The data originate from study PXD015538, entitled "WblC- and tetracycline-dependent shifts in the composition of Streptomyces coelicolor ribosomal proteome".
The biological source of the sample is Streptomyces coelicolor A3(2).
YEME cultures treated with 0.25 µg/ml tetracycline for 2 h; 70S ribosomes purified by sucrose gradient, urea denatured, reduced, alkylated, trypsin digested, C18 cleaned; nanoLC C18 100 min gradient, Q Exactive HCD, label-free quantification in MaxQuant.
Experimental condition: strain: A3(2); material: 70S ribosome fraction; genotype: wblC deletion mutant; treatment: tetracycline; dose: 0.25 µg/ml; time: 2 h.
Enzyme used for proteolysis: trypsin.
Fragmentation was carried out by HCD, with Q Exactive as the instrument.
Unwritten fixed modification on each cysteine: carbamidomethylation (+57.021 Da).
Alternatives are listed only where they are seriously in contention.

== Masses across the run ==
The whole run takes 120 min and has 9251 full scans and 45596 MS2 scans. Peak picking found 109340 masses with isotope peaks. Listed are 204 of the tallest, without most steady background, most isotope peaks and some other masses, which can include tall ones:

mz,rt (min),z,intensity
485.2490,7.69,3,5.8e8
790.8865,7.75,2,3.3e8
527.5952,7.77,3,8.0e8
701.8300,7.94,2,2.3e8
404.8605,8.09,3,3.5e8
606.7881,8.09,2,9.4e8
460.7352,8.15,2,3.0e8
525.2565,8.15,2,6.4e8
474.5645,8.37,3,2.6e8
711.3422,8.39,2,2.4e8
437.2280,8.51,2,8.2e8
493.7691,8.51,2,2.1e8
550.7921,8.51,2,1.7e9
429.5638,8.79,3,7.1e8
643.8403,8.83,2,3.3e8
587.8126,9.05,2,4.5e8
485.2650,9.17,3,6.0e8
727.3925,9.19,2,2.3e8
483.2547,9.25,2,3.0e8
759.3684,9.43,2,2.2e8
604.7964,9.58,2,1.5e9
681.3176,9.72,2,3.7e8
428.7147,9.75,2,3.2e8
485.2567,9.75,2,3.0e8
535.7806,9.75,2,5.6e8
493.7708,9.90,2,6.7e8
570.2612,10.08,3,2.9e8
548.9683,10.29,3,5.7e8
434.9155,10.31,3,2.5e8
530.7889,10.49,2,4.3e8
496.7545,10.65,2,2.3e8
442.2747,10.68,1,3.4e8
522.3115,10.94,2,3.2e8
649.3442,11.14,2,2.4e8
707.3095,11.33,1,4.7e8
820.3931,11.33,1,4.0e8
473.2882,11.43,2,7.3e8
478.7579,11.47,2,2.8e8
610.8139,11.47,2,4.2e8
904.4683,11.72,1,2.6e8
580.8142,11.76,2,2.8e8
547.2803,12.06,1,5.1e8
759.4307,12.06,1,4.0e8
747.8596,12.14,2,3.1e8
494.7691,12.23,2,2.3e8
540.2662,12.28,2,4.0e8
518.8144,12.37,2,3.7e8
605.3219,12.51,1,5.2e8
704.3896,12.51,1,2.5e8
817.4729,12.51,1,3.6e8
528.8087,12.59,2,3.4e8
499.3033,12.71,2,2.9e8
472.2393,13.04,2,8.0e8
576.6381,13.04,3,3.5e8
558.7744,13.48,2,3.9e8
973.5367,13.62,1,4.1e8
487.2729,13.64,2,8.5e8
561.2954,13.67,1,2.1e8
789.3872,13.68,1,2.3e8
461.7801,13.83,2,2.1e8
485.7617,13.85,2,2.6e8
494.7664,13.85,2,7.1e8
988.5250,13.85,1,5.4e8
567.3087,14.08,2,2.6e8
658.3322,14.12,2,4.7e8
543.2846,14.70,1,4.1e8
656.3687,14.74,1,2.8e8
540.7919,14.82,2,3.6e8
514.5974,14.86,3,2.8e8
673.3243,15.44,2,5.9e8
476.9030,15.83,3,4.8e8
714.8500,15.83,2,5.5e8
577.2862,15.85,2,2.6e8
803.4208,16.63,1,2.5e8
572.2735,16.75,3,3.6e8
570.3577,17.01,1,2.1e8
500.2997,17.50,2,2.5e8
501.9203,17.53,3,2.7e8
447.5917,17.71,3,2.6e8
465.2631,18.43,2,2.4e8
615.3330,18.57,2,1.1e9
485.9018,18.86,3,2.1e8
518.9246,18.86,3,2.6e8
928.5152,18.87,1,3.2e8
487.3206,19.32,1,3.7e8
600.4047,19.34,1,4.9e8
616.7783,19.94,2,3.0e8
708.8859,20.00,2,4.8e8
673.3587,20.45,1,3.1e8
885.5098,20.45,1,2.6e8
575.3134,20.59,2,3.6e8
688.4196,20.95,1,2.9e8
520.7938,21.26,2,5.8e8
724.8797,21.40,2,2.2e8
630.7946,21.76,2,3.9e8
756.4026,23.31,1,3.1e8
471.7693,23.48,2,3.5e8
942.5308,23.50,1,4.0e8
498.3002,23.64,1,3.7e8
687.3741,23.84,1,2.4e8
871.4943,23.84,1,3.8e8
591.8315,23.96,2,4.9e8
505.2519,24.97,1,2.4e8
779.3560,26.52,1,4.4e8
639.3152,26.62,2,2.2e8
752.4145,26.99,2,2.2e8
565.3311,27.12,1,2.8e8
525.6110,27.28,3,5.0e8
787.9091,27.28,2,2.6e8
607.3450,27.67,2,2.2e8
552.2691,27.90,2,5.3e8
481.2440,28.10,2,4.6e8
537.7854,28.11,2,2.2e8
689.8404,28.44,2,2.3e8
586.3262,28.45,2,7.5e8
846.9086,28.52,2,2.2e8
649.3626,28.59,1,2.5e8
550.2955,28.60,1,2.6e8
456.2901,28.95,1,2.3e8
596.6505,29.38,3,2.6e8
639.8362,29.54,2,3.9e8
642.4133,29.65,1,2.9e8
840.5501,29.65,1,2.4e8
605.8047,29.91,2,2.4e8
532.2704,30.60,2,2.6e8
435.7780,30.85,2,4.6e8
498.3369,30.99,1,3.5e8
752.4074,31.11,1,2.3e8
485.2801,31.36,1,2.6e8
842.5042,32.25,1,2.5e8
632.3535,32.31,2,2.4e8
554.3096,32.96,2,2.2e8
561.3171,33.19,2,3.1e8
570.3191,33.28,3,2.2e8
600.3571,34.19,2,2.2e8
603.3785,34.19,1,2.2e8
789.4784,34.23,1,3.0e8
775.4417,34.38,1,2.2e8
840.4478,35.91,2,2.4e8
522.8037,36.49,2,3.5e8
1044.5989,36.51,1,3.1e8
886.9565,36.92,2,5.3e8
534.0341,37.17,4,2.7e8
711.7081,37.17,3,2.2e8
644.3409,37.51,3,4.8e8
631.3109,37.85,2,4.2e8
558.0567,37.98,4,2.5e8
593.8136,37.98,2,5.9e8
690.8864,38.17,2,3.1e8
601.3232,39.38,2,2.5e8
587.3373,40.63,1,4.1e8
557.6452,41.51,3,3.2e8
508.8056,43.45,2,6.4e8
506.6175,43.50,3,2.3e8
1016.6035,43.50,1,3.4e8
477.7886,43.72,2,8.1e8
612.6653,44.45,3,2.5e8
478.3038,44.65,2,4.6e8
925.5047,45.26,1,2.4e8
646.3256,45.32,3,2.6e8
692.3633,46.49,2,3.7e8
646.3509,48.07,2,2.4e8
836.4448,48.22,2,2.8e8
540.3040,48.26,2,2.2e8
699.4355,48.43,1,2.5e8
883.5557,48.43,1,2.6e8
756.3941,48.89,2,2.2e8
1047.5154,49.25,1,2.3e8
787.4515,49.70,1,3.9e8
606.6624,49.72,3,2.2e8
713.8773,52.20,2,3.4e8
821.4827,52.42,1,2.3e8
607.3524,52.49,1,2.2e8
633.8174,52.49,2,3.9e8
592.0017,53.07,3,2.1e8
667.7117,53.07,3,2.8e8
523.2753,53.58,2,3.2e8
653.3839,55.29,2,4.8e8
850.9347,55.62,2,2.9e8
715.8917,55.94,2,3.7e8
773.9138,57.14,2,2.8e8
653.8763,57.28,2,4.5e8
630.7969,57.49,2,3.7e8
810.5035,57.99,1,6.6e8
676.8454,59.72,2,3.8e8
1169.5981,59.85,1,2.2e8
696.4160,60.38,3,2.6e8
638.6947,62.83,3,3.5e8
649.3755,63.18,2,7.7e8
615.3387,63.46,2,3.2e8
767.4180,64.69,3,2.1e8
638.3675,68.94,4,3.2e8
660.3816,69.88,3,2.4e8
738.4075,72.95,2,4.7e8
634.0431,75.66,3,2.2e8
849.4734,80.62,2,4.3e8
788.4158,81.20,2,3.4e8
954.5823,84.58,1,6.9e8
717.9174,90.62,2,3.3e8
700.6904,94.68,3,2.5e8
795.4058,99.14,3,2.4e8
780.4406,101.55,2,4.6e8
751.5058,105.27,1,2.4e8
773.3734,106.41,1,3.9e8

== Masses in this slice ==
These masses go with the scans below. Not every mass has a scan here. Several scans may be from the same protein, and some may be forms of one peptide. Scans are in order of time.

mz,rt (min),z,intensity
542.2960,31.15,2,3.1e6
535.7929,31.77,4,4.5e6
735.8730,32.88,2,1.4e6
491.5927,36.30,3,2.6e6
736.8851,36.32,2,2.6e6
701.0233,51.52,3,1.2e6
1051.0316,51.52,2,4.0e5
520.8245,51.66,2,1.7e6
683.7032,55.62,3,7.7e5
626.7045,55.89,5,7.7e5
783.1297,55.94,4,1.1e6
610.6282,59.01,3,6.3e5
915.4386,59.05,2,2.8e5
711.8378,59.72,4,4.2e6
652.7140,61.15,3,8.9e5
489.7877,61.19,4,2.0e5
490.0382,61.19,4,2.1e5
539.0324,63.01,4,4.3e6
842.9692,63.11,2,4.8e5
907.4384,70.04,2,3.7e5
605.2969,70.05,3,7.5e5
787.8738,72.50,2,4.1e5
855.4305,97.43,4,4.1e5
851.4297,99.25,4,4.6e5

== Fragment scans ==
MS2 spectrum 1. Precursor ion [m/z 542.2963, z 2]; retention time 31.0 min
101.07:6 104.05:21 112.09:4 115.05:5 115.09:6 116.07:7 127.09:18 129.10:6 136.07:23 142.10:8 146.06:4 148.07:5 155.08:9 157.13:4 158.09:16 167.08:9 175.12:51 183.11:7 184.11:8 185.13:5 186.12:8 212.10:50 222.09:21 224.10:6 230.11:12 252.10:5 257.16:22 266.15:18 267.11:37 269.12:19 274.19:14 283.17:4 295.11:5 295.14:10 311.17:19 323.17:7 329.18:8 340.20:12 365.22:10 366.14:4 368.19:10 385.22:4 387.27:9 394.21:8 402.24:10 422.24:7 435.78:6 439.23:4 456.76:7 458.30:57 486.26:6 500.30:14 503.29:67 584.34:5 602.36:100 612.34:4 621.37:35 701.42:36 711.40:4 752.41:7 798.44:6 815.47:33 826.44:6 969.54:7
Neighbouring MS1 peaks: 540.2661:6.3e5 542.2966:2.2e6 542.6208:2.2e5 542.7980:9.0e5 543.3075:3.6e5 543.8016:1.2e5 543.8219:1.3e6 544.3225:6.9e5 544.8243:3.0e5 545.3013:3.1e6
Peak assignments: 815.47 -> y8 | 456.76 -> y9 2+ +P | 969.54 -> y10 +G | 115.05 -> b2 +GG | 269.12 -> b4 +GP | 129.10 -> y1-H2O | 798.44 -> y8-NH3 | 112.09 -> immonium R-NH3
Best hit: GGGPAADALRAK
Estimated confidence: very low

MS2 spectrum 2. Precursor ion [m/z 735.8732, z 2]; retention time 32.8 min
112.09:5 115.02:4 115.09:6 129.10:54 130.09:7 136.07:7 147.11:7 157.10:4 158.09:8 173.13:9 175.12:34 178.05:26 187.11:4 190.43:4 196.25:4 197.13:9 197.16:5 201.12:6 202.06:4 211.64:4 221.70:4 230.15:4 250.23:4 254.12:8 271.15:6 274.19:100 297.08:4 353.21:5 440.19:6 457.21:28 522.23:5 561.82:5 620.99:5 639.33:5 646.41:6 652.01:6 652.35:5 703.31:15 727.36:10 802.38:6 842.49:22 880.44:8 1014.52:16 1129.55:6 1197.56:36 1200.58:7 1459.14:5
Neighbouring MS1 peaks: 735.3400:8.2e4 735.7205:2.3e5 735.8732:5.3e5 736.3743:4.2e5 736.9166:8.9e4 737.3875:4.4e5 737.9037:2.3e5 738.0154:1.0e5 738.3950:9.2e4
Peak assignments: 175.12 -> y1 +R | 274.19 -> y2 +V | 703.31 -> y6 | 802.38 -> y7 +V | 1014.52 -> y9 +VL | 1129.55 -> y10 +D | 1200.58 -> y11 +A | 271.15 -> b2 +NR | 457.21 -> b4 +AD | 1197.56 -> b11 | 158.09 -> y1-NH3 | 254.12 -> b2-NH3 | 440.19 -> b4-NH3 | 727.36 -> p-NH3 2+ | 129.10 -> int(VG-CO) | 157.10 -> int(VG) | 112.09 -> immonium R-NH3
Best hit: NRADVLVGPCDVR
Estimated confidence: very high

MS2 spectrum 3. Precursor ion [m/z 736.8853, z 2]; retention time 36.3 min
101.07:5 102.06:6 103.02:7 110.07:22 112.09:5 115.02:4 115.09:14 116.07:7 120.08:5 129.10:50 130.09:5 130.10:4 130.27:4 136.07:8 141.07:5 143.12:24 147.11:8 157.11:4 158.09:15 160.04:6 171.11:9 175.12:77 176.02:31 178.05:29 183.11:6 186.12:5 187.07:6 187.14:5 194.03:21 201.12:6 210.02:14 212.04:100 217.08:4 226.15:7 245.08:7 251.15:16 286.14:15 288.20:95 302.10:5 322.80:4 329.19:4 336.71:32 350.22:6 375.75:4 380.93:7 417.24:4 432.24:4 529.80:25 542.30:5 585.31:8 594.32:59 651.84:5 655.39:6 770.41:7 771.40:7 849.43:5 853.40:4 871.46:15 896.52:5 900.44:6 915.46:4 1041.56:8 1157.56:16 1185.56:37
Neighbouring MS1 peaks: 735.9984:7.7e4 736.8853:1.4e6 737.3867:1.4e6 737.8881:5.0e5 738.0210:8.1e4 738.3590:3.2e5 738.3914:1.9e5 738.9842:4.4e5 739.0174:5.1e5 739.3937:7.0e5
Peak assignments: 175.12 -> y1 +R | 288.20 -> y2 +I | 417.24 -> y3 +E | 529.80 -> y9 2+ | 594.32 -> y10 2+ +E | 651.84 -> y11 2+ +D | 171.11 -> b2 +VA | 286.14 -> b3 +D | 1185.56 -> b11 | 157.11 -> y1-H2O | 158.09 -> y1-NH3 | 655.39 -> y5-NH3 | 770.41 -> y6-NH3 | 871.46 -> y7-NH3 | 1041.56 -> y9-NH3 | 585.31 -> y10-H2O 2+ | 143.12 -> a2 | 187.07 -> int(AD) | 217.08 -> int(TD) | 245.08 -> int(DE) | 302.10 -> int(DEG) | 102.06 -> immonium E | 112.09 -> immonium R-NH3
Best hit: VADEGLTDRVEIR
Estimated confidence: high

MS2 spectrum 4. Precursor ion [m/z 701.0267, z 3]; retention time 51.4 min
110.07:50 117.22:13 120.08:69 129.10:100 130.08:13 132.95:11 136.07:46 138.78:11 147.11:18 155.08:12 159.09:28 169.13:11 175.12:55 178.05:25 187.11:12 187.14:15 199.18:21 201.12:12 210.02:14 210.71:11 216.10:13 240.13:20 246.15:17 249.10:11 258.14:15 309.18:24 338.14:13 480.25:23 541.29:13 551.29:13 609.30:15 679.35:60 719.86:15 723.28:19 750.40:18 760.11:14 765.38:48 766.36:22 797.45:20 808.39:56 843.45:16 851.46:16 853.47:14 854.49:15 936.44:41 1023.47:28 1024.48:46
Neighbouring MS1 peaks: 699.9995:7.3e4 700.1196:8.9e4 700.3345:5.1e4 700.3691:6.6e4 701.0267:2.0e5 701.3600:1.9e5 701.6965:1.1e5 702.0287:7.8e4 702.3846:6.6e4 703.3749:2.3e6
Peak assignments: 175.12 -> y1 +R | 246.15 -> y2 +A | 480.25 -> y4 +AY | 551.29 -> y5 +A | 679.35 -> y6 +Q | 808.39 -> y7 +E | 936.44 -> y8 +Q | 1023.47 -> y9 +S | 609.30 -> b6 | 765.38 -> b8 +VG | 249.10 -> b2-H2O | 240.13 -> int(GVT-H2O) | 258.14 -> int(GVT) | 110.07 -> immonium H | 136.07 -> immonium Y
Best hit: EHGVSVVGVTLSQEQAAYAR
Estimated confidence: very high

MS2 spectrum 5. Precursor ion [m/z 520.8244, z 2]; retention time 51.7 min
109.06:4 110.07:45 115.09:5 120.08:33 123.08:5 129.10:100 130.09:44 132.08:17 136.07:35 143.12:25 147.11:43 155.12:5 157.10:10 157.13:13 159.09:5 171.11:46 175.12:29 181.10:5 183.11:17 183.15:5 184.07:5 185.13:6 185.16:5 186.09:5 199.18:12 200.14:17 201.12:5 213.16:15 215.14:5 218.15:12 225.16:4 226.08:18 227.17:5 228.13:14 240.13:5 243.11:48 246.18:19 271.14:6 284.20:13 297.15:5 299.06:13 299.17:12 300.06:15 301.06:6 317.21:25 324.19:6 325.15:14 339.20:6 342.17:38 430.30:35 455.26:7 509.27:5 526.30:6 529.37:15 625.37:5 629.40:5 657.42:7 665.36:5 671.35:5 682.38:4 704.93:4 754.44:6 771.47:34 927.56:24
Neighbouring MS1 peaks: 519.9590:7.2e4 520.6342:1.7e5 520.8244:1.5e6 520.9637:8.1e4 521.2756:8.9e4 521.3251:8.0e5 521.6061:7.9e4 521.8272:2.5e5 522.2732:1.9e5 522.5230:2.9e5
Peak assignments: 147.11 -> y1 +K | 246.18 -> y2 +V | 317.21 -> y3 +A | 430.30 -> y4 +L | 529.37 -> y5 +V | 657.42 -> y6 +Q | 771.47 -> y7 +N | 927.56 -> y9 +GV | 171.11 -> b2 +IG | 129.10 -> y1-H2O | 130.09 -> y1-NH3 | 754.44 -> y7-NH3 | 143.12 -> a2 | 271.14 -> int(GVN) | 284.20 -> int(VLA) | 342.17 -> int(VNQ) | 455.26 -> int(NQVL)
Best hit: IGVNQVLAVK
Estimated confidence: very high

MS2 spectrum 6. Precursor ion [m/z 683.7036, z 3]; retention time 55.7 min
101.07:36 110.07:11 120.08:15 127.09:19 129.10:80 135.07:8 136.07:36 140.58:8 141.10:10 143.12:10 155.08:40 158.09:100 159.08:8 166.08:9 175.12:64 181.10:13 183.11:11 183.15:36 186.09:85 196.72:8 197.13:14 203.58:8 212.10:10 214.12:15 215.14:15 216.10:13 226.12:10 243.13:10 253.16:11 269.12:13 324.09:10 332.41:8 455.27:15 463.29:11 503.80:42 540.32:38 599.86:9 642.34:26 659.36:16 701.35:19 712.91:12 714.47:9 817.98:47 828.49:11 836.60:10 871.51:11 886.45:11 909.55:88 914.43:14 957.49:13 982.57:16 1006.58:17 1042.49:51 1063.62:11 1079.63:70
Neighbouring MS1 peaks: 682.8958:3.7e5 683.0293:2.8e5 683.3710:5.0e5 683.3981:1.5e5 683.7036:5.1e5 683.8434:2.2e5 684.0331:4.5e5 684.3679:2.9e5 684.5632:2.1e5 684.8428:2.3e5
Peak assignments: 175.12 -> y1 +R | 909.55 -> y9 | 455.27 -> y9 2+ | 1006.58 -> y10 +P | 503.80 -> y10 2+ | 1063.62 -> y11 +G | 642.34 -> b5 | 914.43 -> b8 +GSQ | 1042.49 -> b10 +AG | 158.09 -> y1-NH3 | 253.16 -> b2-NH3 | 127.09 -> b2-NH3 2+ | 886.45 -> a8 | 226.12 -> int(AGP) | 101.07 -> immonium Q
Best hit: IRAWDGSQAGPPGAPTLVVR isolated at M+1
Estimated confidence: high

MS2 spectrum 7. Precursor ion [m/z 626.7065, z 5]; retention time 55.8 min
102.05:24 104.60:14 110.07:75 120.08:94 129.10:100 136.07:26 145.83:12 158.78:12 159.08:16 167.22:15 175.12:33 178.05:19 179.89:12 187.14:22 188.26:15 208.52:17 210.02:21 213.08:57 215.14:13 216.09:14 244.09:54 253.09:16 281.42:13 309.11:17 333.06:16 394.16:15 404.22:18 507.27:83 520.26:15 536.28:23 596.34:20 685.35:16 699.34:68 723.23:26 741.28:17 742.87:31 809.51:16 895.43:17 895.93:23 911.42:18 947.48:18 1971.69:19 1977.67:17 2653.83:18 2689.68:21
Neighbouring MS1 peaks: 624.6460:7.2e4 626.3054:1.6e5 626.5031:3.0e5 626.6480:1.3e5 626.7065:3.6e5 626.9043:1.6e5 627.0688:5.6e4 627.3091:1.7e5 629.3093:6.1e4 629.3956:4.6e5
Peak assignments: 175.12 -> y1 +R | 507.27 -> y8 2+ | 685.35 -> y11 2+ +QID | 742.87 -> y12 2+ +D | 895.43 -> y15 2+ +SAF | 536.28 -> b5 | 699.34 -> b6 +Y | 911.42 -> b8 +PD | 102.05 -> immonium E | 110.07 -> immonium H | 120.08 -> immonium F | 136.07 -> immonium Y | 895.93 -> y15 2+ iso1
Best hit: VLHDAYPDINEASAFDQIDKAPEERQR isolated at M+2
Estimated confidence: high

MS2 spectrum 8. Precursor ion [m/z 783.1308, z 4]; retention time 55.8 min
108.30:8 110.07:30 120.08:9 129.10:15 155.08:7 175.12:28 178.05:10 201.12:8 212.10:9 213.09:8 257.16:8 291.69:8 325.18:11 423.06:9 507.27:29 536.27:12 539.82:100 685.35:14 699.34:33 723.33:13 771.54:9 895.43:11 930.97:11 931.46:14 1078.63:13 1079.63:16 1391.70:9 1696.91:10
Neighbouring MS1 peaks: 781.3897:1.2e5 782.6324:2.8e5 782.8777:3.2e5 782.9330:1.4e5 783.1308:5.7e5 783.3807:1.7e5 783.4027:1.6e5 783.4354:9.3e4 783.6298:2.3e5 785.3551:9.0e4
Peak assignments: 175.12 -> y1 +R | 507.27 -> y8 2+ | 685.35 -> y11 2+ +QID | 895.43 -> y15 2+ | 536.27 -> b5 | 699.34 -> b6 +Y | 110.07 -> immonium H | 120.08 -> immonium F
Best hit: VLHDAYPDINEASAFDQIDKAPEERQR isolated at M+2
Estimated confidence: high

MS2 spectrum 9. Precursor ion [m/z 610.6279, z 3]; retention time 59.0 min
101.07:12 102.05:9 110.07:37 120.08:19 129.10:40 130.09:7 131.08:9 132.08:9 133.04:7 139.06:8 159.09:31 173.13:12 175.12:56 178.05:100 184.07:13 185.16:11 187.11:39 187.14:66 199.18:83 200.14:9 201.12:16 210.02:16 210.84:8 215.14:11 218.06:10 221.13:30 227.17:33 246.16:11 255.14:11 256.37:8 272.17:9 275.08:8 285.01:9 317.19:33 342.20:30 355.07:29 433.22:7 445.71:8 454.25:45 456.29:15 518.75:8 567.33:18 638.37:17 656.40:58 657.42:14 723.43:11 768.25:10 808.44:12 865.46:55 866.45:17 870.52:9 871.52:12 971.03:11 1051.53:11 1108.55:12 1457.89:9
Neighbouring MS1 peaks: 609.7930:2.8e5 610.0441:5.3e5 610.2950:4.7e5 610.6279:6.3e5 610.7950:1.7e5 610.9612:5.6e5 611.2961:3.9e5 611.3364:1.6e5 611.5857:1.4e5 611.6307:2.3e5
Peak assignments: 175.12 -> y1 +R | 246.16 -> y2 +A | 317.19 -> y3 +A | 454.25 -> y4 +H | 567.33 -> y5 +I | 638.37 -> y6 +A | 227.17 -> b2 +LL | 342.20 -> b3 +D | 1051.53 -> y10-CH4SO | 1108.55 -> y11-CH4SO | 199.18 -> a2 | 275.08 -> int(GCG) | 110.07 -> immonium H | 133.04 -> immonium C(cam) | 159.09 -> immonium W
Best hit: LLDVGCGWGSM(+15.99)AIHAAR
Estimated confidence: very high

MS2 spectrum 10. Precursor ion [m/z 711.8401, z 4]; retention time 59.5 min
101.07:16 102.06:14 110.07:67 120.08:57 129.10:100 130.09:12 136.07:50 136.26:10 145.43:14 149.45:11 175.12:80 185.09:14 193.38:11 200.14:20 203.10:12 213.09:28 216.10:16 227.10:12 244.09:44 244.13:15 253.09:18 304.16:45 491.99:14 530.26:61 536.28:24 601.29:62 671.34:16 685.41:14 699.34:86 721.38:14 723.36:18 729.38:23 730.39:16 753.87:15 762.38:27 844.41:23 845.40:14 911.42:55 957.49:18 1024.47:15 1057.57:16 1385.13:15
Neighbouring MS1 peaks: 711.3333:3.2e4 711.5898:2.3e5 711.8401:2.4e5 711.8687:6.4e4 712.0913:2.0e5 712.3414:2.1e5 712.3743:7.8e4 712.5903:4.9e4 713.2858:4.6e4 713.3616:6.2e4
Peak assignments: 175.12 -> y1 +R | 304.16 -> y2 +E | 530.26 -> y4 +PE | 601.29 -> y5 +A | 729.38 -> y6 +K | 844.41 -> y7 +D | 957.49 -> y8 +I | 1024.47 -> y18 2+ | 536.28 -> b5 | 699.34 -> b6 +Y | 911.42 -> b8 +PD | 671.34 -> a6 | 185.09 -> int(PD-CO) | 200.14 -> int(KA) | 213.09 -> int(PD) | 216.10 -> int(NE-CO) | 227.10 -> int(PE) | 244.09 -> int(NE) | 244.13 -> int(DK) | 253.09 -> int(HD) | 101.07 -> immonium Q | 102.06 -> immonium E | 110.07 -> immonium H | 120.08 -> immonium F | 136.07 -> immonium Y
Best hit: VLHDAYPDINEASAFDQIDKAPEER isolated at M+1
Estimated confidence: high

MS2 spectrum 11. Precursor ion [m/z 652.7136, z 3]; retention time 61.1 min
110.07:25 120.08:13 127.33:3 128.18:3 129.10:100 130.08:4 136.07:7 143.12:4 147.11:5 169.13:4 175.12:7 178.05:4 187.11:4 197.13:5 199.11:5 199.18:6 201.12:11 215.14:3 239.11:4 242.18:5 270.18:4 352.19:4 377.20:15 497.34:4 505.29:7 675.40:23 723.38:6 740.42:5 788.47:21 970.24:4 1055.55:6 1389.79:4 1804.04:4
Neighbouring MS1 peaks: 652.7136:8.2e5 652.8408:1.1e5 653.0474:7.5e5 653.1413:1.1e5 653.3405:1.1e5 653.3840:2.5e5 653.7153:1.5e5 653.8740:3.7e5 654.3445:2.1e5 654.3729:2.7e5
Peak assignments: 147.11 -> y1 +K | 377.20 -> y3 +TE | 505.29 -> y4 +K | 675.40 -> y6 +GI | 788.47 -> y7 +I | 270.18 -> b3 +GVL | 497.34 -> b5 +KV | 740.42 -> b7 +NE | 1055.55 -> b10 +TVD | 130.08 -> y1-NH3 | 129.10 -> a2 | 242.18 -> a3 | 201.12 -> int(TV)
Best hit: GVLKVNETVDIIGIKTEK
Estimated confidence: high

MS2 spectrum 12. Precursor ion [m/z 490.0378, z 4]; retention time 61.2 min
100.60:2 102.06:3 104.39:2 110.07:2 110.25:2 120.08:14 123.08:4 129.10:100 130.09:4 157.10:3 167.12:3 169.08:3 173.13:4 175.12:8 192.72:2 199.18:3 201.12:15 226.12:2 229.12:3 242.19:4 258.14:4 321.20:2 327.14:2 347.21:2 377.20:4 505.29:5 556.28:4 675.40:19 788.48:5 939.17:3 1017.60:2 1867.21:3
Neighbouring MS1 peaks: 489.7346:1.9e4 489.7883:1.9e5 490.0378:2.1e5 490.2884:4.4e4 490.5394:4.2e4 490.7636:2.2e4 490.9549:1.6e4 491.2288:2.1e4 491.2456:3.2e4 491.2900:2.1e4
Peak assignments: 377.20 -> y3 +TEK | 505.29 -> y4 +K | 675.40 -> y6 +GI | 788.48 -> y7 +I | 157.10 -> b2 +GV | 130.09 -> y1-NH3 | 258.14 -> y2-H2O | 129.10 -> a2 | 242.19 -> a3 | 173.13 -> int(TV-CO) | 201.12 -> int(TV) | 229.12 -> int(DI) | 102.06 -> immonium E
Best hit: GVLKVNETVDIIGIKTEK isolated at M+1
Estimated confidence: high

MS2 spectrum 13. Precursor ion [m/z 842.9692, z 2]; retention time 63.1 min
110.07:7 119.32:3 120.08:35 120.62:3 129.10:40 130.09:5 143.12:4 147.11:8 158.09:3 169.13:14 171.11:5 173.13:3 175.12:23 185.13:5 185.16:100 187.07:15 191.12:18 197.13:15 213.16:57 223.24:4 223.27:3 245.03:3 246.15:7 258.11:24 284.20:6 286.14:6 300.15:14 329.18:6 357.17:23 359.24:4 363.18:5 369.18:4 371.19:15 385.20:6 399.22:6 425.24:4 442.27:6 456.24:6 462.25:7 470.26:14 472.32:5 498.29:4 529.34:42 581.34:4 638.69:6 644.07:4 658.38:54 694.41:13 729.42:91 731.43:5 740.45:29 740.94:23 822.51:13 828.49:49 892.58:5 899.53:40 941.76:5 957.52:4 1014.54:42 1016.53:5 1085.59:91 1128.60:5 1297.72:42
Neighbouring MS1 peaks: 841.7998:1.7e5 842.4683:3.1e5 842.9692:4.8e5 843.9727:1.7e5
Peak assignments: 175.12 -> y1 +R | 246.15 -> y2 +A | 359.24 -> y3 +L | 658.38 -> y6 +IGE | 729.42 -> y7 +A | 828.49 -> y8 +V | 185.13 -> b2 +LA | 158.09 -> y1-NH3 | 284.20 -> int(VAI) | 286.14 -> int(EGV) | 300.15 -> int(IGE) | 371.19 -> int(AIGE)
Best hit: LARSEGVGSVAIGELAR
Estimated confidence: low

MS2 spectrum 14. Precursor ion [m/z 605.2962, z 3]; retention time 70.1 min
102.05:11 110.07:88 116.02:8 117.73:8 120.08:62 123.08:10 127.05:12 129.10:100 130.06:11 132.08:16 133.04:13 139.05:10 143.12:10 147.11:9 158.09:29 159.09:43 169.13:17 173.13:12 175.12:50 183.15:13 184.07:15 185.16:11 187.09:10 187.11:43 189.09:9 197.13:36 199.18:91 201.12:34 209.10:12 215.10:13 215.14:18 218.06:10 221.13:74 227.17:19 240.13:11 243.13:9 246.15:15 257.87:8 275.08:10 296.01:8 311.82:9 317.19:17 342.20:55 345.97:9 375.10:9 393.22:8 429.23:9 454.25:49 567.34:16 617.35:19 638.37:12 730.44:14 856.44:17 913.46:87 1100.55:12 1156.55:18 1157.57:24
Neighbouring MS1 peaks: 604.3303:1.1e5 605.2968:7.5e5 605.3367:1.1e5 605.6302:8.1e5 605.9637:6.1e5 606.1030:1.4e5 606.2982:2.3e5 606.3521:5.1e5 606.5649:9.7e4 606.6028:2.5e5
Against scan 9, the neutral mass is about 16.00 Da lighter. Recurring here: scan 9's b2, b3, y1, y2, y3, y4, y5 and y6.
Peak assignments: 175.12 -> y1 +R | 246.15 -> y2 +A | 317.19 -> y3 +A | 454.25 -> y4 +H | 567.34 -> y5 +I | 638.37 -> y6 +A | 856.44 -> y8 +SM | 913.46 -> y9 +G | 1156.55 -> y11 +GW | 227.17 -> b2 +LL | 342.20 -> b3 +D | 158.09 -> y1-NH3 | 199.18 -> a2 | 187.11 -> int(DV-CO) | 209.10 -> int(HA) | 215.10 -> int(DV) | 218.06 -> int(GC) | 275.08 -> int(GCG) | 393.22 -> int(AIHA) | 110.07 -> immonium H | 133.04 -> immonium C(cam) | 159.09 -> immonium W
Best hit: LLDVGCGWGSMAIHAAR
Estimated confidence: very high

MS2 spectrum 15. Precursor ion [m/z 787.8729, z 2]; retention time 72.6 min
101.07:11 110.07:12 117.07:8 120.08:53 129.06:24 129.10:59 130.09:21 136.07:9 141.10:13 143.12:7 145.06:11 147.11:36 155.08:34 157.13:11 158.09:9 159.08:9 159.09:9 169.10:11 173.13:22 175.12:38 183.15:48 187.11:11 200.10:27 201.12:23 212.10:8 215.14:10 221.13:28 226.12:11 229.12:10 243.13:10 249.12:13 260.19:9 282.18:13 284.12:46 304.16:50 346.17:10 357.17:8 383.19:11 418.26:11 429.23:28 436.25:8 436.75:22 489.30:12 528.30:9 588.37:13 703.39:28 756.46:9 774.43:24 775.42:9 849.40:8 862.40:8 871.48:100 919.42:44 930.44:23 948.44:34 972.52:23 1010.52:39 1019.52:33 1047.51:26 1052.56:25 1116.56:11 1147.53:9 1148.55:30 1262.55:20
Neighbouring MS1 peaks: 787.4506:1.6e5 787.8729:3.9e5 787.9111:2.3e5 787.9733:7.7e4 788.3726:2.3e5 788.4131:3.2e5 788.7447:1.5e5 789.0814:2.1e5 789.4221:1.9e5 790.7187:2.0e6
Peak assignments: 175.12 -> y1 +R | 304.16 -> y2 +E | 862.40 -> y7 | 919.42 -> y8 +G | 1147.53 -> y10 +DL | 1262.55 -> y11 +D | 129.06 -> b2 +AG | 200.10 -> b3 +A | 158.09 -> y1-NH3 | 101.07 -> a2
Best hit: AGALDDLGCVLADER
Estimated confidence: very high

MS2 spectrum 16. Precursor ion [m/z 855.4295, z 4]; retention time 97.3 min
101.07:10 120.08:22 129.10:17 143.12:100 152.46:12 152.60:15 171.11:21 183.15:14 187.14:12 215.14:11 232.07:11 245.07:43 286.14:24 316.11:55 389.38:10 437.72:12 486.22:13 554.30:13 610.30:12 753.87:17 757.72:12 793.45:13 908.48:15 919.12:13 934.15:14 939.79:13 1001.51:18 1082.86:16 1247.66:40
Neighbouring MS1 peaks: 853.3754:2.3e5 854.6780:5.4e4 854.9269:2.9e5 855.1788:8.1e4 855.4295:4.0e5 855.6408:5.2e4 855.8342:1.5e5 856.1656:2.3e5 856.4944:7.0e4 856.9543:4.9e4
Peak assignments: 793.45 -> y7 | 908.48 -> y8 +D | 1247.66 -> y11 +PIE | 939.79 -> y24 3+ | 171.11 -> b2 +AV | 286.14 -> b3 +D | 486.22 -> b5 +EA | 143.12 -> a2 | 187.14 -> int(TI-CO) | 215.14 -> int(TI) | 245.07 -> int(DE) | 316.11 -> int(DEA) | 120.08 -> immonium F
Best hit: AVDEAIPEPERDVDKPFLM(+15.99)PIEDVFTITGR isolated at M+3
Estimated confidence: low

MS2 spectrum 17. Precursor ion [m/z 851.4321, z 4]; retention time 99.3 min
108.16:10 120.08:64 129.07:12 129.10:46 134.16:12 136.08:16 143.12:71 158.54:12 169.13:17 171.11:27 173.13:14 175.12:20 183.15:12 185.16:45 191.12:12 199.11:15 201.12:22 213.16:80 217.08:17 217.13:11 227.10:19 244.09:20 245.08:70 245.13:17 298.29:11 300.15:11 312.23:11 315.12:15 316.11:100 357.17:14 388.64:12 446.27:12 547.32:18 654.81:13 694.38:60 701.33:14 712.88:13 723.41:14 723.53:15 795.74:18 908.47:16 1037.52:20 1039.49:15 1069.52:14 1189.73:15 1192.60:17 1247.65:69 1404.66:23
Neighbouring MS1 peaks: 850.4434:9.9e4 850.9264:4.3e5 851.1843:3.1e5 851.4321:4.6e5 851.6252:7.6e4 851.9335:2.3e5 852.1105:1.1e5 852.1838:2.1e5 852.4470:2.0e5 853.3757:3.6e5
Peak assignments: 175.12 -> y1 +R | 446.27 -> y4 +ITG | 547.32 -> y5 +T | 694.38 -> y6 +F | 908.47 -> y8 +DV | 1037.52 -> y9 +E | 1247.65 -> y11 +PI | 171.11 -> b2 +AV | 1404.66 -> b13-NH3 | 143.12 -> a2 | 316.11 -> int(DEA) | 120.08 -> immonium F
Best hit: AVDEAIPEPERDVDKPFLMPIEDVFTITGR isolated at M+3
Estimated confidence: high

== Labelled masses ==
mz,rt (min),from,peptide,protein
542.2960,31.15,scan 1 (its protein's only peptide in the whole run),GGGPAADALRAK (only a guess),"Secreted protein (Q9FCJ5), if the peptide is right (rests on one peptide)"
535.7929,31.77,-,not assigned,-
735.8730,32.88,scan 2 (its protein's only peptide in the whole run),NRADVLVGPCDVR,Uncharacterized protein (Q9EWU1) (rests on one peptide)
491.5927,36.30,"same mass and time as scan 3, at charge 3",VADEGLTDRVEIR,Cyclopropane-fatty-acyl-phospholipid synthase (Q9KZ58)
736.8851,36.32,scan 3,VADEGLTDRVEIR,Cyclopropane-fatty-acyl-phospholipid synthase (Q9KZ58)
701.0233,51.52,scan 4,EHGVSVVGVTLSQEQAAYAR,Cyclopropane-fatty-acyl-phospholipid synthase (Q9KZ58)
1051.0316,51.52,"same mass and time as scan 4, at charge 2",EHGVSVVGVTLSQEQAAYAR,Cyclopropane-fatty-acyl-phospholipid synthase (Q9KZ58)
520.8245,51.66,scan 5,IGVNQVLAVK,Cyclopropane-fatty-acyl-phospholipid synthase (Q9KZ58)
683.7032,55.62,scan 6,IRAWDGSQAGPPGAPTLVVR isolated at M+1,Cyclopropane-fatty-acyl-phospholipid synthase (Q9KZ58)
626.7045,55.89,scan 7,VLHDAYPDINEASAFDQIDKAPEERQR isolated at M+2,tuf1
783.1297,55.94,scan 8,VLHDAYPDINEASAFDQIDKAPEERQR isolated at M+2,tuf1
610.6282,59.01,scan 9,LLDVGCGWGSM(+15.99)AIHAAR,Cyclopropane-fatty-acyl-phospholipid synthase (Q9KZ58)
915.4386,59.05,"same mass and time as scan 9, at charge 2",LLDVGCGWGSM(+15.99)AIHAAR,Cyclopropane-fatty-acyl-phospholipid synthase (Q9KZ58)
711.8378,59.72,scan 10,VLHDAYPDINEASAFDQIDKAPEER isolated at M+1,tuf1
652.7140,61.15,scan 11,GVLKVNETVDIIGIKTEK,tuf1
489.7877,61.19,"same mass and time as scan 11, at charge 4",GVLKVNETVDIIGIKTEK,tuf1
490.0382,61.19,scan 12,GVLKVNETVDIIGIKTEK isolated at M+1,tuf1
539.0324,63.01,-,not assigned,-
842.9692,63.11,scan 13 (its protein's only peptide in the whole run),LARSEGVGSVAIGELAR (only a guess),"Transcriptional regulator (O86805), if the peptide is right (rests on one peptide)"
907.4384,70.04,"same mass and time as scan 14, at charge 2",LLDVGCGWGSMAIHAAR,Cyclopropane-fatty-acyl-phospholipid synthase (Q9KZ58)
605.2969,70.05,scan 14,LLDVGCGWGSMAIHAAR,Cyclopropane-fatty-acyl-phospholipid synthase (Q9KZ58)
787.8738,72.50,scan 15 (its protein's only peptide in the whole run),AGALDDLGCVLADER,Glycerol dehydrogenase (Q9X7U9) (rests on one peptide)
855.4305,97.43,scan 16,AVDEAIPEPERDVDKPFLM(+15.99)PIEDVFTITGR isolated at M+3 (uncertain),"tuf1, if the peptide is right"
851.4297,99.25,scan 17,AVDEAIPEPERDVDKPFLMPIEDVFTITGR isolated at M+3,tuf1

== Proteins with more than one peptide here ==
- Scans 3, 4, 5, 6, 9 and 14: 5 peptides of Cyclopropane-fatty-acyl-phospholipid synthase (SCO3091, Q9KZ58). These scans cover residues 24-43, 205-241, 244-256 and 407-416 of its 438 residues.
- Scans 7, 8, 10, 11, 12 and 17: 4 peptides of Elongation factor Tu-1 (tuf1, P40174). These scans cover residues 35-61, 197-226 and 237-254 of its 397 residues. Scan 16 may belong here too.